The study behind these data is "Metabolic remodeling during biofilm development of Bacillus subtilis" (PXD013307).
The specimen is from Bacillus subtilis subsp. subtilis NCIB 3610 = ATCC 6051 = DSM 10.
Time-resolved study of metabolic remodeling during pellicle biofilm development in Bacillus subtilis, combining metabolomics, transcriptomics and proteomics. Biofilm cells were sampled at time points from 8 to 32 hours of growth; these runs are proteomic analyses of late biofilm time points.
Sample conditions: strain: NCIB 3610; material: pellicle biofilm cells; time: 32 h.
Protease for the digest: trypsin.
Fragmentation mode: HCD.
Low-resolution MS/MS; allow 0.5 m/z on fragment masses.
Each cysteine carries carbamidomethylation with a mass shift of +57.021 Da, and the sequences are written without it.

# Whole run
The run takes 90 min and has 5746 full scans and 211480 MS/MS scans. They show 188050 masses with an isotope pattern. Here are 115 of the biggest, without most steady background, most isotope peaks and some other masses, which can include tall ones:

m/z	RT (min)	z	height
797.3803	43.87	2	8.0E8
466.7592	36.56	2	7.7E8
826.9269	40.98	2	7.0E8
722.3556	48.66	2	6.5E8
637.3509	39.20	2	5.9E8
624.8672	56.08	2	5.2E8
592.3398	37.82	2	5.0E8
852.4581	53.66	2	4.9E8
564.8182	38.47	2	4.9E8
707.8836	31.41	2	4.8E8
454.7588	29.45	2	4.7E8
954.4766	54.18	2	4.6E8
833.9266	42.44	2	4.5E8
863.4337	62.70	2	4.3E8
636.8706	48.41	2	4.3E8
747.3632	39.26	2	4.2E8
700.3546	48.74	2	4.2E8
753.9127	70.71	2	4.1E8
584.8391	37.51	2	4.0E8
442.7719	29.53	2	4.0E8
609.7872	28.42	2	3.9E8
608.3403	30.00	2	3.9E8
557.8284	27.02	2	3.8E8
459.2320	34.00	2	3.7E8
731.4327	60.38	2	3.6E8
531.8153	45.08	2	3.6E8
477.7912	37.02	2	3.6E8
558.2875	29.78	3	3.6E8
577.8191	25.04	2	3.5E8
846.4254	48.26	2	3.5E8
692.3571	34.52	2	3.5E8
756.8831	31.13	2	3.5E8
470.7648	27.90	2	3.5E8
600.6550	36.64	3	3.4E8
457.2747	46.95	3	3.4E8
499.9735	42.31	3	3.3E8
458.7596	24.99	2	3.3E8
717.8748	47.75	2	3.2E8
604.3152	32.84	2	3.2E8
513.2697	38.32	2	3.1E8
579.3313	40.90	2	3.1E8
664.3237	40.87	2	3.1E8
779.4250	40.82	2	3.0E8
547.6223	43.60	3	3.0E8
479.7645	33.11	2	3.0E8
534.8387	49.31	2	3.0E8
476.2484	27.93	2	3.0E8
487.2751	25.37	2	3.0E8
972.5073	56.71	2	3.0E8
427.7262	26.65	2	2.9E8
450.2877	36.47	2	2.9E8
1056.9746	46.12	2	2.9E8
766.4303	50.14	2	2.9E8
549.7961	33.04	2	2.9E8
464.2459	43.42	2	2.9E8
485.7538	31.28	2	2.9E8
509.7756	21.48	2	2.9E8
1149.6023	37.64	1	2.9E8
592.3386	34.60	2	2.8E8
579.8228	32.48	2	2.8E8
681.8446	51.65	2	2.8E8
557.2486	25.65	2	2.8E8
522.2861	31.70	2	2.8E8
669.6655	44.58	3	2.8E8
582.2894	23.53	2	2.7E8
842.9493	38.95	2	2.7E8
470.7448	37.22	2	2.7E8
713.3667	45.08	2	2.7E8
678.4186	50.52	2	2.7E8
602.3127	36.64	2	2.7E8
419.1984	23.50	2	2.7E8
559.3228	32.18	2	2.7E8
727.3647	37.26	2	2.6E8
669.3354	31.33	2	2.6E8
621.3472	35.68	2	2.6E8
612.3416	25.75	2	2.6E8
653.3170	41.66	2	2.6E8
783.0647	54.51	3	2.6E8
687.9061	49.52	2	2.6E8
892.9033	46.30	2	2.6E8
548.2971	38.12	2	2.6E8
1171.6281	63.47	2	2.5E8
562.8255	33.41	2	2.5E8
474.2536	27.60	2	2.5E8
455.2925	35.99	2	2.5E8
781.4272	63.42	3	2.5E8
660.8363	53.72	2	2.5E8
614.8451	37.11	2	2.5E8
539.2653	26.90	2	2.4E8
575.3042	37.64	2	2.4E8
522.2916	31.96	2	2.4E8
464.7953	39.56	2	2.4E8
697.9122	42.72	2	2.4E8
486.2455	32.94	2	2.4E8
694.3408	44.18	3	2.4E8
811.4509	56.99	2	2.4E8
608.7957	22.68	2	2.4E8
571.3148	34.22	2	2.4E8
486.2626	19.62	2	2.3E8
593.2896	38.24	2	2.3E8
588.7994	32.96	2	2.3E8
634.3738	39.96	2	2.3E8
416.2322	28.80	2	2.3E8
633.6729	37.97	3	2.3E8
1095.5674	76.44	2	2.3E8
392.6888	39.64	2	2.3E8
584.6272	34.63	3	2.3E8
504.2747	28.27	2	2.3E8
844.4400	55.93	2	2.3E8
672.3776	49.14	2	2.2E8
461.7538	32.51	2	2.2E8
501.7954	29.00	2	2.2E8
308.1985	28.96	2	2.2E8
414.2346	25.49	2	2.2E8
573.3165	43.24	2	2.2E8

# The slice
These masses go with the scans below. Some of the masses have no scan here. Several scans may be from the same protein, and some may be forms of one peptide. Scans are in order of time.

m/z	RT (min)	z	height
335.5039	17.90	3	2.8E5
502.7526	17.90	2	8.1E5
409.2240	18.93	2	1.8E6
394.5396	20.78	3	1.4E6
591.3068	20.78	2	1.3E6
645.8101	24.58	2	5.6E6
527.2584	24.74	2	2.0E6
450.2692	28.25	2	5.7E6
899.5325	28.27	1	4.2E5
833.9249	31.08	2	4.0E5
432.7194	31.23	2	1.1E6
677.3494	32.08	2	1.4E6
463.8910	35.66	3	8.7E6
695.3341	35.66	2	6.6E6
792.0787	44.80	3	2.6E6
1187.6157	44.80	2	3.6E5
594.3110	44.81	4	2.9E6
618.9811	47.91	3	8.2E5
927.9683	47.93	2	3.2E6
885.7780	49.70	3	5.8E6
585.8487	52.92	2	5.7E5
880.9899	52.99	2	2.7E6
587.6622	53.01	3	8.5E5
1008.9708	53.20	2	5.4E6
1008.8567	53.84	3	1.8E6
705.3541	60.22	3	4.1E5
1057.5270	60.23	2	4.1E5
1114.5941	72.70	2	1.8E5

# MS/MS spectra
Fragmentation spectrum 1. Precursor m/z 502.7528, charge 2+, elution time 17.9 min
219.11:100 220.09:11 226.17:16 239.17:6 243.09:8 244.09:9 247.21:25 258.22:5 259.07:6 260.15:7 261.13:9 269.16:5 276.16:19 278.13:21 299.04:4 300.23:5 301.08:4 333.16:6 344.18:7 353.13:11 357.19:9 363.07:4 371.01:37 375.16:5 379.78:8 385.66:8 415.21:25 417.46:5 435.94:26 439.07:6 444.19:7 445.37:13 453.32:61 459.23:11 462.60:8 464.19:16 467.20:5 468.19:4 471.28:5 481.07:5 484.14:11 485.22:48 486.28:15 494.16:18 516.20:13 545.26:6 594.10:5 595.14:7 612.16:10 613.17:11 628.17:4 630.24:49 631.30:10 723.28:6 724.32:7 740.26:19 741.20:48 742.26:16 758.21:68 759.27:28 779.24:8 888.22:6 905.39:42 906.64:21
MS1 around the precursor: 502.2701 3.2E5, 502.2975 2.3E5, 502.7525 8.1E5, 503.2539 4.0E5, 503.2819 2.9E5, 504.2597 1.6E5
Assignments: 219.11 a2, 247.21 b2, 260.15 y2-H2O, 261.13 y2-NH3, 278.13 y2, 357.19 b3-H2O, 375.16 b3, 379.78 y6²⁺, 415.21 y3, 453.32 y7²⁺, 471.28 b4-H2O, 516.20 y4, 630.24 y5, 631.30 y5+i, 758.21 y6, 759.27 y6+i, 905.39 y7
Interpretation: VFQNTHMK [99%]

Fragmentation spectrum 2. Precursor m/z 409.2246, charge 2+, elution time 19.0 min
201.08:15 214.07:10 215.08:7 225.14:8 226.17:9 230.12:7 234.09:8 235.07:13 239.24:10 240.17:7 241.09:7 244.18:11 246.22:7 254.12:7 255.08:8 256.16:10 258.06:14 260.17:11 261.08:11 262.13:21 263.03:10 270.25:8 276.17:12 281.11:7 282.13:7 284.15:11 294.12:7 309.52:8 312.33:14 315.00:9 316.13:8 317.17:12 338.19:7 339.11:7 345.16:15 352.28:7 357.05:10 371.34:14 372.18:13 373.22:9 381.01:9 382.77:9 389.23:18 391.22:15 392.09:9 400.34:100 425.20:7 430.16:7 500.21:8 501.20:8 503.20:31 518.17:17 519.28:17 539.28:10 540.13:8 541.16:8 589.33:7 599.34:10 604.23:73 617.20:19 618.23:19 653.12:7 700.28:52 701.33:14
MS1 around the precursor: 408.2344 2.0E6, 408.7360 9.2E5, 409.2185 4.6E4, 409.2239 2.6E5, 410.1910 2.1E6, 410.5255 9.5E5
Assignments: 214.07 b3, 260.17 y2, 317.17 y3, 352.28 y7²⁺, 400.34 prec-H2O²⁺, 503.20 y5, 604.23 y6
Interpretation: GGVTGEGIK [95%]

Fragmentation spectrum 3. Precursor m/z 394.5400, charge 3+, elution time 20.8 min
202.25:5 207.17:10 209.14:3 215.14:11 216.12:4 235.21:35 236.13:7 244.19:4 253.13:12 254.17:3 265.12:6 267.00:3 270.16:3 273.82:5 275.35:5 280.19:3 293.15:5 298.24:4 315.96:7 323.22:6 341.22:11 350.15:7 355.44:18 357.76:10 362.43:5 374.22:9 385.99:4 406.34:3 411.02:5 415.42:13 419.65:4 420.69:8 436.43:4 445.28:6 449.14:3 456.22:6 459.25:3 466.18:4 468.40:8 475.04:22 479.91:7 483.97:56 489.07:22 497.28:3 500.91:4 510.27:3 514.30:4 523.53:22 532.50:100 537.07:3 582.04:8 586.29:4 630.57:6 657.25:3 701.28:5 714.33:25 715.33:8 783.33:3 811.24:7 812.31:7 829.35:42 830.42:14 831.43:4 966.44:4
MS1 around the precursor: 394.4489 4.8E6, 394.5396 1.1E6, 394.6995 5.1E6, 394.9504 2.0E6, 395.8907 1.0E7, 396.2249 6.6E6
Assignments: 265.12 a2, 275.35 y2, 293.15 b2, 323.22 y6²⁺, 374.22 y3, 532.50 y5, 537.07 b4
Interpretation: YEEDISAVKK [99%]

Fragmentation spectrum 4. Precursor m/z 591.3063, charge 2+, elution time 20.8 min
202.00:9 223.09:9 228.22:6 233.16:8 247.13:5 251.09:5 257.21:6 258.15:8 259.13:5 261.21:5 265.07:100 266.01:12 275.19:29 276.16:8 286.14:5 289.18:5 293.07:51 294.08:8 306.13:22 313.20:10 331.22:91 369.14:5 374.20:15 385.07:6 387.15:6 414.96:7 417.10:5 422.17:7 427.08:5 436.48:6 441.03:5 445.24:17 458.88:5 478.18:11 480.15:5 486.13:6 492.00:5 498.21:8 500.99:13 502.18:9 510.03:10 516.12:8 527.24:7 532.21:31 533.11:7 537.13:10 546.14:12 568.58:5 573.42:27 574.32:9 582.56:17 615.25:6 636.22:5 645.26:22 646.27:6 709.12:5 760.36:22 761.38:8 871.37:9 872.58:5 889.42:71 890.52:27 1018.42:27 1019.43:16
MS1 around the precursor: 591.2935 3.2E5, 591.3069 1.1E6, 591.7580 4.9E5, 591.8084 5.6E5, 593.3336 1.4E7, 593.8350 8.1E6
The same neutral mass as scan 3, in a different charge state and at about the same time. Shared peaks include scan 3's b2, b4, y2, y3 and y5.
Assignments: 257.21 y2-H2O, 258.15 y2-NH3, 265.07 a2, 275.19 y2, 293.07 b2, 374.20 y3, 422.17 b3, 445.24 y4, 532.21 y5, 533.11 y5+i, 537.13 b4, 582.56 prec-H2O²⁺, 645.26 y6, 646.27 y6+i, 760.36 y7, 761.38 y7+i, 871.37 y8-H2O, 889.42 y8, 890.52 y8+i, 1018.42 y9, 1019.43 y9+i
Interpretation: YEEDISAVKK [99%]

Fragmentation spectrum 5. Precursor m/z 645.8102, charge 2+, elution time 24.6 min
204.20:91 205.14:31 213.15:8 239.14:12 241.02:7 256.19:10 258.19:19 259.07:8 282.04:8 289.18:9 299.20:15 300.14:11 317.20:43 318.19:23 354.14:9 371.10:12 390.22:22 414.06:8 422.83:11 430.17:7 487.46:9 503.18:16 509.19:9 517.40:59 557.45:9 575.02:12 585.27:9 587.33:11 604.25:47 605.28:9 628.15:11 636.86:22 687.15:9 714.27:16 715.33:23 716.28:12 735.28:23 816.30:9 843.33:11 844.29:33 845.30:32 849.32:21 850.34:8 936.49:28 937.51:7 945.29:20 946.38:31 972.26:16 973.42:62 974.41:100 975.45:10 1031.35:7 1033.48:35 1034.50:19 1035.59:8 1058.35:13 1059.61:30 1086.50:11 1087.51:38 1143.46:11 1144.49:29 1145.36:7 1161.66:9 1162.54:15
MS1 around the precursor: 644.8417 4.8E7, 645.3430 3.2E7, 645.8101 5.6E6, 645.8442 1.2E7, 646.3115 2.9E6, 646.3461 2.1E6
Assignments: 241.02 b3-NH3, 258.19 b3, 289.18 y2, 390.22 y3, 414.06 a5, 503.18 y4, 517.40 y9²⁺, 575.02 y10²⁺, 587.33 y5-NH3, 604.25 y5, 605.28 y5+i, 636.86 prec-H2O²⁺, 687.15 b7, 735.28 y6, 849.32 y7, 850.34 y7+i, 936.49 y8, 937.51 y8+i, 1033.48 y9, 1034.50 y9+i
Interpretation: AADPSNMTITNR [99%]

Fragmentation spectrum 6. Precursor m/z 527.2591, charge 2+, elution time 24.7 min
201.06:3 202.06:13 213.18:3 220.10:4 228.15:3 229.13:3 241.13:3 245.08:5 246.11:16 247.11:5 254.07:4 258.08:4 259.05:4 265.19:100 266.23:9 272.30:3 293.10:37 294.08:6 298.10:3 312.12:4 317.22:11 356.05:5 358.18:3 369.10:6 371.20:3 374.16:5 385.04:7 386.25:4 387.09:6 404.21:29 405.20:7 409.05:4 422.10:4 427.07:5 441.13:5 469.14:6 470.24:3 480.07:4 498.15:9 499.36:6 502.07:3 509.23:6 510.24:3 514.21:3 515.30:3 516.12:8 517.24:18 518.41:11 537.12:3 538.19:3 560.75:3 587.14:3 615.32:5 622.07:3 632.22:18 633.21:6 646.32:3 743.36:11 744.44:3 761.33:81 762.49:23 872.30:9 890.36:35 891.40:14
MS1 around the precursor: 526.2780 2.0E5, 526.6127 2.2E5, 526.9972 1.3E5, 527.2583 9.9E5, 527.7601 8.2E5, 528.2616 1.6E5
Compared with scan 4, this peptide measures about 128.09 Da lighter. Recurring here: scan 4's b2, b3 and b4. Shifted by that mass: that scan's y3 to 246.11 (y2 here), y4 to 317.22 (y3 here), y5 to 404.21 (y4 here), y6 to 517.24 (y5 here), y8 to 761.33 (y7 here).
Assignments: 228.15 y2-H2O, 229.13 y2-NH3, 246.11 y2, 265.19 a2, 293.10 b2, 317.22 y3, 404.21 y4, 405.20 y4+i, 422.10 b3, 517.24 y5, 537.12 b4, 615.32 y6-NH3, 632.22 y6 or b5-H2O, 743.36 y7-H2O, 744.44 y7-H2O+i, 761.33 y7, 762.49 y7+i, 872.30 y8-H2O, 890.36 y8, 891.40 y8+i
Interpretation: YEEDISAVK [99%]

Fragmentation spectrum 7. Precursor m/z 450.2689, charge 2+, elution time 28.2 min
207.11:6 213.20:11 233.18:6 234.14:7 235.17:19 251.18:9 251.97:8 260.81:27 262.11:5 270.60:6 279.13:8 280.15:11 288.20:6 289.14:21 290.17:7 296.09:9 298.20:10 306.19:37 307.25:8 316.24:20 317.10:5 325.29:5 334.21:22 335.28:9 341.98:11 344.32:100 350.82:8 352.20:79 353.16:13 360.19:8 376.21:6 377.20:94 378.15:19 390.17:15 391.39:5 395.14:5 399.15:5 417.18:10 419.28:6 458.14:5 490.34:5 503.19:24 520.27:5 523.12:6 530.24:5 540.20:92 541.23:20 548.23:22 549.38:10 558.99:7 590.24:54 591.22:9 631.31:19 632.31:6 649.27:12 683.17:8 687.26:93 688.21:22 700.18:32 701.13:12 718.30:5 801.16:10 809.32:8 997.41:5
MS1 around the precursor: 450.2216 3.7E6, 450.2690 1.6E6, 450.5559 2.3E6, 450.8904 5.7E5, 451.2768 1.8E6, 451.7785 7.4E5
Assignments: 213.20 b2, 289.14 y2, 344.32 y6²⁺, 390.17 y3, 503.19 y4, 590.24 y5, 591.22 y5+i, 687.26 y6, 688.21 y6+i
Interpretation: VIPSITNR [95%]

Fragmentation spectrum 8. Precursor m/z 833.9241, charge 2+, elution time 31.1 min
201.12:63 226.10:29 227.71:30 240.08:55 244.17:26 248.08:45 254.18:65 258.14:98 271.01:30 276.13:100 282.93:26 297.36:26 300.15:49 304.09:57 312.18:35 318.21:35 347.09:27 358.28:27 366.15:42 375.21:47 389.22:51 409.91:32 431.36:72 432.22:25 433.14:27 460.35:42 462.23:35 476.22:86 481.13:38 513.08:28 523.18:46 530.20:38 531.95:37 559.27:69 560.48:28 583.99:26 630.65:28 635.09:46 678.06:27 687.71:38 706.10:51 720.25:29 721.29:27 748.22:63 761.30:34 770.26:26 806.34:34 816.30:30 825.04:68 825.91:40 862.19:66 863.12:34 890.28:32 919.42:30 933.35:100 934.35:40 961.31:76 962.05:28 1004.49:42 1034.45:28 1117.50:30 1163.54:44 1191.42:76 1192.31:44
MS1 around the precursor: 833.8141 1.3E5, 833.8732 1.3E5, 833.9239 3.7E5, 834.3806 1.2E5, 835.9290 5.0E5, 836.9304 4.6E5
Assignments: 271.01 b2, 276.13 y2, 389.22 y3, 460.35 y8²⁺, 476.22 y4, 530.20 b4-H2O, 635.09 b5, 706.10 y6, 720.25 a6, 748.22 b6, 825.04 prec-H2O²⁺, 862.19 b7, 863.12 b7+i, 919.42 y8, 961.31 b8, 1034.45 a9, 1191.42 b10, 1192.31 b10+i
Interpretation: NRYNSINVTESLEK [99%]

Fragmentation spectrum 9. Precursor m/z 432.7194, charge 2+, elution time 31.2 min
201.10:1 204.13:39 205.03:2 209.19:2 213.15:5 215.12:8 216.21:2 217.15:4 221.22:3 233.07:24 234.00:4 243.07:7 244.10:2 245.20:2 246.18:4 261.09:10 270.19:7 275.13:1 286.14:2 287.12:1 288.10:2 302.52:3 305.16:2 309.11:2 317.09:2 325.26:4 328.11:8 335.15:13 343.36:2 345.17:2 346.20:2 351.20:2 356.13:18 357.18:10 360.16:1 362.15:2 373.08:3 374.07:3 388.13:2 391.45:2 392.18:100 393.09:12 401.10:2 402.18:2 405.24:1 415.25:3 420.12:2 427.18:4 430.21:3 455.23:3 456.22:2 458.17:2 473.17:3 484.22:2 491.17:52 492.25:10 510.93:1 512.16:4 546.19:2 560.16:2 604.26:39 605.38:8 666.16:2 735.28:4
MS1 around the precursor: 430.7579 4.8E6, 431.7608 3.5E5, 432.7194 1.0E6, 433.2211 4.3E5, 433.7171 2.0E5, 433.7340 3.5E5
Assignments: 204.13 y2, 233.07 a2, 243.07 b2-H2O, 261.09 b2, 317.09 y3-H2O, 335.15 y3, 356.13 b3-H2O, 392.18 y4, 393.09 y4+i, 455.23 b4-H2O, 473.17 b4, 491.17 y5, 492.25 y5+i, 512.16 b5-H2O, 604.26 y6, 605.38 y6+i, 735.28 y7
Interpretation: EMLVGMGK [99%]

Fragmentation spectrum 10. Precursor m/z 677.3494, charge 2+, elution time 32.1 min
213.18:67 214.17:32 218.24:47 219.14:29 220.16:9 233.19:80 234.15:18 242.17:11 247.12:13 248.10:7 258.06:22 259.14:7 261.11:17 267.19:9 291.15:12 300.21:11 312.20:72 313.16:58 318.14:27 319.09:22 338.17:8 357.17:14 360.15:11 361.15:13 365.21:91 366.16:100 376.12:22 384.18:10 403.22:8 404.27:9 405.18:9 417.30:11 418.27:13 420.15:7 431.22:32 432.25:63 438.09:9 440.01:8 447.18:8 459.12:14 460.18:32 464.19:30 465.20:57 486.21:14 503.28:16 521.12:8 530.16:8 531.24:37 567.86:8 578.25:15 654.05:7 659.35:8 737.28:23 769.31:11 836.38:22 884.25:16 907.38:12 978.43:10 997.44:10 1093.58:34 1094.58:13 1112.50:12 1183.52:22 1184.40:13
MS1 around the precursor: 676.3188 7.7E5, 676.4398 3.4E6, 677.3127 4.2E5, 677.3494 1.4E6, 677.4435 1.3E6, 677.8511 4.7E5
Assignments: 233.19 a2, 234.15 y2, 261.11 b2, 376.12 b3, 403.22 y4-NH3, 420.15 y4, 447.18 b4, 503.28 y5-H2O, 521.12 y5, 737.28 y7, 836.38 y8, 907.38 y9, 978.43 y10, 1093.58 y11, 1094.58 y11+i
Interpretation: FIDAAVSETSVSK [99%]

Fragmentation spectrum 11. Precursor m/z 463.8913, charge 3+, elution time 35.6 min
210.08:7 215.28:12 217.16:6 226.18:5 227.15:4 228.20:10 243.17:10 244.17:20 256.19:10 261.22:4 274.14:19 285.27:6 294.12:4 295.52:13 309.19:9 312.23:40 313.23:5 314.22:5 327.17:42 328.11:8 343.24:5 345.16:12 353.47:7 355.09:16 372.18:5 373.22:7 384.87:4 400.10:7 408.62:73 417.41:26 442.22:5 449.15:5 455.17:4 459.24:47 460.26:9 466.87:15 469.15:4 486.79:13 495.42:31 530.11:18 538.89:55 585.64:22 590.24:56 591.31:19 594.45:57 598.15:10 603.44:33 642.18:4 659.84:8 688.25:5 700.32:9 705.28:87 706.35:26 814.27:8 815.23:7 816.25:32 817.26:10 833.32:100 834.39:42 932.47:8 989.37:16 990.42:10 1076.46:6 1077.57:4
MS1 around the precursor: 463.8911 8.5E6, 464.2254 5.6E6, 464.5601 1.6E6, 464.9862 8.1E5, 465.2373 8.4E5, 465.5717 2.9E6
Assignments: 294.12 y2-H2O, 295.52 y4²⁺, 312.23 y2, 314.22 b3, 343.24 b7²⁺, 373.22 a4, 417.41 y6²⁺, 442.22 y3-NH3, 459.24 y3, 460.26 y3+i, 466.87 y7²⁺, 495.42 y8²⁺, 538.89 y9²⁺, 590.24 y4, 591.31 y4+i, 603.44 y10²⁺, 659.84 y11²⁺, 688.25 y5-NH3, 705.28 y5, 706.35 y5+i, 833.32 y6, 834.39 y6+i, 932.47 y7, 989.37 y8, 990.42 y8+i, 1076.46 y9, 1077.57 y9+i
Interpretation: ALESGVQDMFHR [99%]

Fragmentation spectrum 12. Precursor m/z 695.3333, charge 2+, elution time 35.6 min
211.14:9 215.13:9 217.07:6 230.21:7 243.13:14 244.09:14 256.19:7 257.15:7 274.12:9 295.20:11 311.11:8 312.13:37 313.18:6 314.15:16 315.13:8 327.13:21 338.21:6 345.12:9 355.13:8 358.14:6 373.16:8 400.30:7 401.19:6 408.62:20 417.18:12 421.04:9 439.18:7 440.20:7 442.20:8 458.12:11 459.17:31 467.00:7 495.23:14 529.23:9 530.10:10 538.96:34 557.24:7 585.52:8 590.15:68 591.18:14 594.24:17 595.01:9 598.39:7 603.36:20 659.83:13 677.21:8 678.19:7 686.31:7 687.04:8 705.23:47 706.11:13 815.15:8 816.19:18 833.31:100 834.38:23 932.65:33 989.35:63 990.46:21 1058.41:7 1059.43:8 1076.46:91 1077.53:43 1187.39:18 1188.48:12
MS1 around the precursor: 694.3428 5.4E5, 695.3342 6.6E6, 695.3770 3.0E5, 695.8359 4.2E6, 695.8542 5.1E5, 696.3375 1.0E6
The same neutral mass as scan 11, at another charge and at about the same time. The peaks in common include that scan's y6, y6²⁺, y8, y8²⁺, y9, y9²⁺, y10²⁺ and y11²⁺.
Assignments: 312.13 y2, 314.15 b3, 373.16 a4, 401.19 b4, 417.18 y6²⁺, 442.20 y3-NH3, 458.12 b5, 459.17 y3, 495.23 y8²⁺, 529.23 a6, 538.96 y9²⁺, 557.24 b6, 590.15 y4, 591.18 y4+i, 594.24 y10-H2O²⁺, 603.36 y10²⁺, 659.83 y11²⁺, 686.31 prec-H2O²⁺, 705.23 y5, 706.11 y5+i, 833.31 y6, 834.38 y6+i, 989.35 y8, 990.46 y8+i, 1058.41 y9-H2O, 1059.43 y9-NH3, 1076.46 y9, 1077.53 y9+i, 1187.39 y10-H2O or a11
Interpretation: ALESGVQDMFHR [99%]

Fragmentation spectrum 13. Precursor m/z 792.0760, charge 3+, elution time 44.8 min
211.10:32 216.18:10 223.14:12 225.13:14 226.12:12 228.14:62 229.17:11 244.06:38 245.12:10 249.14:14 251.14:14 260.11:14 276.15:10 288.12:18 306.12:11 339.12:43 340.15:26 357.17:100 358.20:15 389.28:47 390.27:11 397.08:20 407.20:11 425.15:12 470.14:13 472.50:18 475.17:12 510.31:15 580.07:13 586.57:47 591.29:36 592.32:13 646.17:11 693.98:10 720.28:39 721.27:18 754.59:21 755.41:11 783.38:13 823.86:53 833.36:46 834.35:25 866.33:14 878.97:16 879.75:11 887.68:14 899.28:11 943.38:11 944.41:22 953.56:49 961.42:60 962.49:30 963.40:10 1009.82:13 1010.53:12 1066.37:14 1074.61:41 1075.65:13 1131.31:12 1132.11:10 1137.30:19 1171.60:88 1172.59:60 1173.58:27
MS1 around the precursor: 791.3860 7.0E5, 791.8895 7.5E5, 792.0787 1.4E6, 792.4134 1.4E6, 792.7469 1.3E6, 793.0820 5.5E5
Assignments: 211.10 b2-NH3, 228.14 b2, 276.15 y2, 339.12 b3-H2O, 357.17 b3, 358.20 b3+i, 389.28 y3, 390.27 y3+i, 470.14 b4, 586.57 y10²⁺, 591.29 y5, 592.32 y5+i, 720.28 y6, 721.27 y6+i, 823.86 y14²⁺, 833.36 y7, 834.35 y7+i, 866.33 b7, 887.68 y15²⁺, 943.38 y8-H2O, 961.42 y8, 1009.82 y17²⁺, 1066.37 b9, 1074.61 y9, 1075.65 y9+i, 1131.31 y19²⁺, 1171.60 y10, 1172.59 y10+i
Interpretation: INELMQHISHPLQIESDITR [99%]

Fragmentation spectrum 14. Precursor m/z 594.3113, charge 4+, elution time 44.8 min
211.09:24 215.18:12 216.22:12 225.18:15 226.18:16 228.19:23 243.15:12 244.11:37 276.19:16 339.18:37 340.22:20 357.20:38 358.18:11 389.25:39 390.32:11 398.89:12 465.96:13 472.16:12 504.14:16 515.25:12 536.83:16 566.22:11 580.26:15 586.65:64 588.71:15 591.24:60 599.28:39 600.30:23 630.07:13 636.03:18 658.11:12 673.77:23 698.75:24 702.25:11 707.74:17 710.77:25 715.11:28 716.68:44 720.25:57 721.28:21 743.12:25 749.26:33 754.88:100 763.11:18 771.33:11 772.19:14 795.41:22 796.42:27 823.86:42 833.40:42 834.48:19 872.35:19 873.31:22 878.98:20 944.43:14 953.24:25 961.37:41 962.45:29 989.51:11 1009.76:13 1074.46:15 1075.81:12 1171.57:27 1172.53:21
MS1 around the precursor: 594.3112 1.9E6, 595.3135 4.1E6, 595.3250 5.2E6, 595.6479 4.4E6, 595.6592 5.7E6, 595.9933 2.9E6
The same neutral mass as scan 13, at another charge and at about the same time. Recurring here: scan 13's y5, y6, y7, y8, y10, y10²⁺, y14²⁺ and y17²⁺.
Assignments: 211.09 b2-NH3, 228.19 b2, 276.19 y2, 339.18 b3-H2O, 357.20 b3, 358.18 b3+i, 389.25 y3, 390.32 y3+i, 504.14 y4, 586.65 y10²⁺, 591.24 y5, 716.68 y18³⁺, 720.25 y6, 721.28 y6+i, 754.88 y13²⁺, 771.33 b13²⁺, 823.86 y14²⁺, 833.40 y7, 834.48 y7+i, 953.24 y16²⁺, 961.37 y8, 1009.76 y17²⁺, 1074.46 y9 or y18²⁺, 1171.57 y10, 1172.53 y10+i
Interpretation: INELMQHISHPLQIESDITR [99%]

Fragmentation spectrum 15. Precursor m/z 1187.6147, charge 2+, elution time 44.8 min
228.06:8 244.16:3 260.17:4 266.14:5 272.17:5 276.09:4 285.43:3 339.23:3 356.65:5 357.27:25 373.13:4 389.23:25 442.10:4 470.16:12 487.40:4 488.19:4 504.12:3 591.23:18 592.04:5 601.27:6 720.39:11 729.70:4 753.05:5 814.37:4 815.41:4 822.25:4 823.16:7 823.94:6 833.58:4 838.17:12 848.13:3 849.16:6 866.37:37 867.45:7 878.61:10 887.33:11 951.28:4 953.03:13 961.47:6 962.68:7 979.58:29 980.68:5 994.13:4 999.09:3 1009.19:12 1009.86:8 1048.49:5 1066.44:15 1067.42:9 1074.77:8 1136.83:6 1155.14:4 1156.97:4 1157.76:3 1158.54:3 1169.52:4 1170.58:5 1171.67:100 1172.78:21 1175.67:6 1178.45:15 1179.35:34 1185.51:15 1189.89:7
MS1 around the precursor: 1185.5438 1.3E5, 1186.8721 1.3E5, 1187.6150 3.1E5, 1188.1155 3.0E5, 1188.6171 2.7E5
Same neutral mass as scan 14, at another charge and at about the same time. The peaks in common include scan 14's y2, y3, y4, y5, y6, y7, y10 and y16²⁺.
Assignments: 228.06 b2, 276.09 y2, 339.23 b3-H2O, 357.27 b3, 389.23 y3, 442.10 a4, 470.16 b4, 504.12 y4, 591.23 y5, 592.04 y5+i, 601.27 b5, 720.39 y6, 833.58 y7, 866.37 b7, 867.45 b7+i, 878.61 y15-H2O²⁺, 887.33 y15²⁺, 953.03 y16²⁺, 979.58 b8, 980.68 b8+i, 1048.49 b9-H2O, 1066.44 b9, 1067.42 b9+i, 1171.67 y10, 1172.78 y10+i, 1178.45 prec-H2O²⁺, 1185.51 b10-H2O
Interpretation: INELMQHISHPLQIESDITR [99%]

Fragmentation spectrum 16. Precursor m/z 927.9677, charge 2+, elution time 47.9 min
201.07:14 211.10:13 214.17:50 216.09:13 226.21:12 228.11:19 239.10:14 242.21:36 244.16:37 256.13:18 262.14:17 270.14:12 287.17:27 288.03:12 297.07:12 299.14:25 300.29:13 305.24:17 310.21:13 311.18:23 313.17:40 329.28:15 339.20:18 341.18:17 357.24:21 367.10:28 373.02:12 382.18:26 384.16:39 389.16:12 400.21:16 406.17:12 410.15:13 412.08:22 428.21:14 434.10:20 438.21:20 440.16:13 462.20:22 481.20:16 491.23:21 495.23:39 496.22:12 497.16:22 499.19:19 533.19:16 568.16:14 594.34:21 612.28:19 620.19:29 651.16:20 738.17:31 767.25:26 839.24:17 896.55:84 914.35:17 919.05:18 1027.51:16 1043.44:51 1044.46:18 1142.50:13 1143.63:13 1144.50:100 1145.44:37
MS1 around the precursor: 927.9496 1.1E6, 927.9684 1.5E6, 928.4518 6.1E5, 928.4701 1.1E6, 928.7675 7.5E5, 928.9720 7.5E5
Assignments: 201.07 y2-NH3, 228.11 a3, 256.13 b3, 287.17 y3-H2O, 305.24 y3, 313.17 b4, 384.16 a5, 412.08 b5, 434.10 y4, 481.20 b6-H2O, 491.23 y5, 499.19 b6, 594.34 b7-H2O, 612.28 b7, 651.16 y6, 738.17 y7, 839.24 y8, 896.55 y9, 919.05 prec-H2O²⁺, 1043.44 y10, 1044.46 y10+i, 1144.50 y11, 1145.44 y11+i
Interpretation: ALAGVSLVTFGTSCGESAK [99%]

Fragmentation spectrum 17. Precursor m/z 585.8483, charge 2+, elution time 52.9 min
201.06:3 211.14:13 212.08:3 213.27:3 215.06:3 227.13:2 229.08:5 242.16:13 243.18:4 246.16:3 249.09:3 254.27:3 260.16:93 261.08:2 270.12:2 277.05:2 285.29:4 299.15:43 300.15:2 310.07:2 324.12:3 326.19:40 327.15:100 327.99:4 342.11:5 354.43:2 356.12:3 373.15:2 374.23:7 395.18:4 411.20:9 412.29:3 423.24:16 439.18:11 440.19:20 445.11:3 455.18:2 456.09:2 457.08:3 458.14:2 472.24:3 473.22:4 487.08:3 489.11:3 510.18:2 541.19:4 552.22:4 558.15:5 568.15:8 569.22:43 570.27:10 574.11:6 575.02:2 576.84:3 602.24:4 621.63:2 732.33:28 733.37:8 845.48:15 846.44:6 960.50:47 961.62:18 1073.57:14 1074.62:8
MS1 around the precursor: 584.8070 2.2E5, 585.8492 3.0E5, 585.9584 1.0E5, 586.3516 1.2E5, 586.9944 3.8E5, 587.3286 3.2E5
Assignments: 211.14 b2, 229.08 y2-NH3, 246.16 y2, 326.19 b3, 342.11 y3-NH3, 411.20 a4, 423.24 y7²⁺, 439.18 b4, 472.24 y4, 569.22 y5, 570.27 y5+i, 576.84 prec-H2O²⁺, 602.24 b5, 732.33 y6, 733.37 y6+i, 845.48 y7, 846.44 y7+i, 960.50 y8, 961.62 y8+i, 1073.57 y9, 1074.62 y9+i
Interpretation: PLDIYPLLAR [99%]

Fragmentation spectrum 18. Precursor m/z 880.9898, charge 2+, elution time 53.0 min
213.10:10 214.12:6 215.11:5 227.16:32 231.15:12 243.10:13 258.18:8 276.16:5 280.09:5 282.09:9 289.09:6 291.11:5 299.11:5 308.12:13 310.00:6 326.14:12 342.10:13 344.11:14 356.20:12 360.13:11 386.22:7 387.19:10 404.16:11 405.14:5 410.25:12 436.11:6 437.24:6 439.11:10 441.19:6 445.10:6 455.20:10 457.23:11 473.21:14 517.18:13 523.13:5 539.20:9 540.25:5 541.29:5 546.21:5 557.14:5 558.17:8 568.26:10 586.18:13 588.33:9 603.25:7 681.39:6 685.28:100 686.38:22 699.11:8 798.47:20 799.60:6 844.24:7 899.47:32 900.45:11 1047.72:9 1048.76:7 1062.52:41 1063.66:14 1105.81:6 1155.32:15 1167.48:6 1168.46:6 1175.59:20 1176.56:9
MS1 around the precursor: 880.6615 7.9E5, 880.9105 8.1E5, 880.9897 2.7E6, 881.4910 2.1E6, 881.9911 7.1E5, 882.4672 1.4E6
Assignments: 227.16 b2, 258.18 y2-H2O, 276.16 y2, 356.20 b3, 386.22 y3-H2O, 387.19 y3-NH3, 404.16 y3, 441.19 y8-H2O²⁺, 457.23 b4, 517.18 y4, 558.17 a5, 568.26 b5-H2O, 586.18 b5, 588.33 y5, 681.39 b6-H2O, 685.28 y6, 686.38 y6+i, 798.47 y7, 799.60 y7+i, 899.47 y8, 900.45 y8+i, 1062.52 y9, 1063.66 y9+i, 1175.59 y10, 1176.56 y10+i
Interpretation: LLETELYTLPALQEK [99%]

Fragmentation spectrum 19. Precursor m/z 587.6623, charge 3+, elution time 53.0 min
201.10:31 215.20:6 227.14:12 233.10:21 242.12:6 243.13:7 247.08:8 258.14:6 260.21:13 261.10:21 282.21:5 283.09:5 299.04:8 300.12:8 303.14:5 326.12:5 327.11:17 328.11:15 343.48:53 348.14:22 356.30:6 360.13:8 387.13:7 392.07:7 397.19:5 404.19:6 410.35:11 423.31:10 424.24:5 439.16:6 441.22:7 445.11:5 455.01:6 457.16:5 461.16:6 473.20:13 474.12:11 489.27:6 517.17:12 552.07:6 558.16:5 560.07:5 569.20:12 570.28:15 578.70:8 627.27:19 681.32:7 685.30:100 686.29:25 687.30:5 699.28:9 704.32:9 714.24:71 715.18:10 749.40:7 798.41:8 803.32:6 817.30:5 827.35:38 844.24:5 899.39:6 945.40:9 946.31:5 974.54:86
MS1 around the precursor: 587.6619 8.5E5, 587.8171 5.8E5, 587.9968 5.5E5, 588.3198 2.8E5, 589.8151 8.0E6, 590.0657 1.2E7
Same neutral mass as scan 18, at another charge and at about the same time. The peaks in common include that scan's b2, b3, b4, y3, y4, y6, y7 and y8.
Assignments: 227.14 b2, 258.14 y2-H2O, 343.48 y6²⁺, 356.30 b3, 387.13 y3-NH3, 404.19 y3, 439.16 b4-H2O, 457.16 b4, 473.20 b8-H2O²⁺, 517.17 y4, 570.28 y5-H2O, 681.32 b6-H2O, 685.30 y6, 686.29 y6+i, 699.28 b6, 798.41 y7, 899.39 y8, 945.40 b8-H2O, 946.31 b8-H2O+i
Interpretation: LLETELYTLPALQEK [99%]

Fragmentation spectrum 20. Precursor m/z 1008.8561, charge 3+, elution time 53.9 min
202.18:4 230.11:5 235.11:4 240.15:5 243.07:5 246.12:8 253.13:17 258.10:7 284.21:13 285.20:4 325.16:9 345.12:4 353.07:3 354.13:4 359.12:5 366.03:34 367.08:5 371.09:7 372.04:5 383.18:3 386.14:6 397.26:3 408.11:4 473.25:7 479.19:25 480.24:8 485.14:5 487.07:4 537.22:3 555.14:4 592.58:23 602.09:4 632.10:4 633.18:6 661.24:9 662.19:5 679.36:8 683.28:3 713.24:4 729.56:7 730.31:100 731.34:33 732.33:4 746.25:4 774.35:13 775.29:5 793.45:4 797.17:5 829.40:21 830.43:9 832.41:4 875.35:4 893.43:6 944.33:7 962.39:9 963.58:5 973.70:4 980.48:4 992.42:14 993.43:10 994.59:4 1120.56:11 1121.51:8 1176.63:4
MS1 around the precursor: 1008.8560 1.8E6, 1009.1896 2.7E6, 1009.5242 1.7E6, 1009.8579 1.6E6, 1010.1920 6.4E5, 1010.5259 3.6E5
Assignments: 235.11 b2-H2O, 240.15 b4²⁺, 246.12 y2, 253.13 b2, 345.12 y3, 366.03 b3 or y6²⁺, 473.25 y4, 479.19 b4, 480.24 b4+i, 661.24 b6-H2O, 662.19 b6-H2O+i, 679.36 b6, 730.31 y6, 731.34 y6+i, 774.35 b7-H2O, 775.29 b7-H2O+i, 829.40 y7, 830.43 y7+i, 893.43 b8, 980.48 b9, 992.42 y8, 993.43 y8+i, 1120.56 y9, 1121.51 y9+i, 1176.63 b11
Interpretation: DHILISITSPVQTEQLEQYVPCQVAR [99%]

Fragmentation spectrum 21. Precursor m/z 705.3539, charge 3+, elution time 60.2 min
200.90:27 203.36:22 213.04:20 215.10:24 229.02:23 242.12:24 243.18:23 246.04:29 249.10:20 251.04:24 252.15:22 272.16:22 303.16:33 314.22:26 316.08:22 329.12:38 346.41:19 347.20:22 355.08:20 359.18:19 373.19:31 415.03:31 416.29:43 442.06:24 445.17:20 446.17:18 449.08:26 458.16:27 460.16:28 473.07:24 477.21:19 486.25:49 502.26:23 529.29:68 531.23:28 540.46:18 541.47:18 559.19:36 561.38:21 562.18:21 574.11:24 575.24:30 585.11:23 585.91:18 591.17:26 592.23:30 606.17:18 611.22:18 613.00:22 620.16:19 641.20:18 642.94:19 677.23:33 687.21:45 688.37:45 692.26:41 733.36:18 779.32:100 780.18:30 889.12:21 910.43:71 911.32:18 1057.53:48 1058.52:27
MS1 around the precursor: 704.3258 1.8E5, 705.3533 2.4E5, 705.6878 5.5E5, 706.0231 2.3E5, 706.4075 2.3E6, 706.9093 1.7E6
Assignments: 303.16 y2, 373.19 b4, 416.29 y3, 445.17 b9²⁺, 486.25 b5, 529.29 y4, 692.26 y5, 779.32 y6, 780.18 y6+i, 910.43 y7, 911.32 y7+i, 1057.53 y8, 1058.52 y8+i
Interpretation: VASDIVSCGPAFMSYLIQR [99%]

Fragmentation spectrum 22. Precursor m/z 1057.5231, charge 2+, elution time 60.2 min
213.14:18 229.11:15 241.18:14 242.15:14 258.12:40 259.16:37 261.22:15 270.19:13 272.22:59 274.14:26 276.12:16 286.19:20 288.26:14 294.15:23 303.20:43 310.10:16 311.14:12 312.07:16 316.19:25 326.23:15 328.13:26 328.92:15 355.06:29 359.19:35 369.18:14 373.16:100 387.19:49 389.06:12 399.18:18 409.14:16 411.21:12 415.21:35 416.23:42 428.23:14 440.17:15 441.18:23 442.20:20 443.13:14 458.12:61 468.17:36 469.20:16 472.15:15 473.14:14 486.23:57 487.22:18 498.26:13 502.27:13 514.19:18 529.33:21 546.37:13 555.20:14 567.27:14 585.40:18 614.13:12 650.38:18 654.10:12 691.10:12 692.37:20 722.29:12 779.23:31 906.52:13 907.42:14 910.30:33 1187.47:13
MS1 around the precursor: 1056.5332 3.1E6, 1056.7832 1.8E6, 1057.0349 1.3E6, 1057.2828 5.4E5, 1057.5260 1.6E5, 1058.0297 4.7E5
The same neutral mass as scan 21, at another charge and at about the same time. Shared peaks include that scan's b4, b5, y2, y3, y4, y5, y6 and y7.
Assignments: 258.12 b3, 303.20 y2, 355.06 b4-H2O, 373.16 b4, 399.18 y3-NH3, 416.23 y3, 468.17 b5-H2O, 486.23 b5, 487.22 b5+i, 529.33 y4, 567.27 b6-H2O, 585.40 b6, 692.37 y5, 779.23 y6, 910.30 y7
Interpretation: VASDIVSCGPAFMSYLIQR [99%]

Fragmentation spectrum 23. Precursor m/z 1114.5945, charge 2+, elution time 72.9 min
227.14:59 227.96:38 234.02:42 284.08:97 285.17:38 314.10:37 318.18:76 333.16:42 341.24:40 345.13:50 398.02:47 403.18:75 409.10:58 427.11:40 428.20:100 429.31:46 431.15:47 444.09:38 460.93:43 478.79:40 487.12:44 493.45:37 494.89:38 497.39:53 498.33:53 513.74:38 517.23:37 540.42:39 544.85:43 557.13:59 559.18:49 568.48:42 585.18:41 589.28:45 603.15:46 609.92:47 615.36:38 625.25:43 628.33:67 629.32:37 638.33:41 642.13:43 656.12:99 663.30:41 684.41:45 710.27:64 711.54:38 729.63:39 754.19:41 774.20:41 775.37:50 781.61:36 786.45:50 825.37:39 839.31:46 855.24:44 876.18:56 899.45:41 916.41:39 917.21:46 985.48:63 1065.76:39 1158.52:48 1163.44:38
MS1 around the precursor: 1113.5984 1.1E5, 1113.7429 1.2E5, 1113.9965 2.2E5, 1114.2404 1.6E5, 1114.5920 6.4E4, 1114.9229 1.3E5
Assignments: 234.02 y2, 318.18 b3, 431.15 b4, 589.28 b6, 710.27 y6, 839.31 y7
Interpretation: IGFIGTGNMGTILIESFIESK with an M+1 precursor [65%]; or other [35%]

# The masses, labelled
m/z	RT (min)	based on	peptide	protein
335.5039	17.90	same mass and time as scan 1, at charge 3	VFQNTHMK	comER
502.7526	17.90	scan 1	VFQNTHMK	comER
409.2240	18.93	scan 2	GGVTGEGIK	comER
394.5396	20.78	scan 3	YEEDISAVKK	comER
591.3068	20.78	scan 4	YEEDISAVKK	comER
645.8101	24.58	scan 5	AADPSNMTITNR	comER
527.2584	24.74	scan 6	YEEDISAVK	comER
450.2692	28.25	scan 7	VIPSITNR	comER
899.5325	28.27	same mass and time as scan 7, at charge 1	VIPSITNR	comER
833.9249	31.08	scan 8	NRYNSINVTESLEK	comER
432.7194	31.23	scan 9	EMLVGMGK	comER
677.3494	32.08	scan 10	FIDAAVSETSVSK	comER
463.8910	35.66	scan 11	ALESGVQDMFHR	comER
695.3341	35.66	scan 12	ALESGVQDMFHR	comER
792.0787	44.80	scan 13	INELMQHISHPLQIESDITR	comER
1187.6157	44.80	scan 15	INELMQHISHPLQIESDITR	comER
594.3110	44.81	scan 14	INELMQHISHPLQIESDITR	comER
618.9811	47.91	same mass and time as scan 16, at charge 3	ALAGVSLVTFGTSCGESAK	comER
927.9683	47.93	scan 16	ALAGVSLVTFGTSCGESAK	comER
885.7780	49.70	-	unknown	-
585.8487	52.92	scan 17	PLDIYPLLAR	comER
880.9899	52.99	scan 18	LLETELYTLPALQEK	comER
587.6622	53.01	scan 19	LLETELYTLPALQEK	comER
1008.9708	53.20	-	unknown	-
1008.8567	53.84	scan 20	DHILISITSPVQTEQLEQYVPCQVAR	comER
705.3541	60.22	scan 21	VASDIVSCGPAFMSYLIQR	comER
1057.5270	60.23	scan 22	VASDIVSCGPAFMSYLIQR	comER
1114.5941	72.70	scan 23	IGFIGTGNMGTILIESFIESK with an M+1 precursor (uncertain)	comER, if the peptide is right

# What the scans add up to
- Scans 1, 2, 3, 4, 5, 6, 7, 8, 9, 10, 11, 12, 13, 14, 15, 16, 17, 18, 19, 20, 21 and 22: 16 peptides of ComE operon protein 4 (comER, P39696). These scans cover residues 24-35, 45-58, 72-81, 89-141, 144-195, 204-226 and 231-269 of its 273 residues. Scan 23 may belong here too.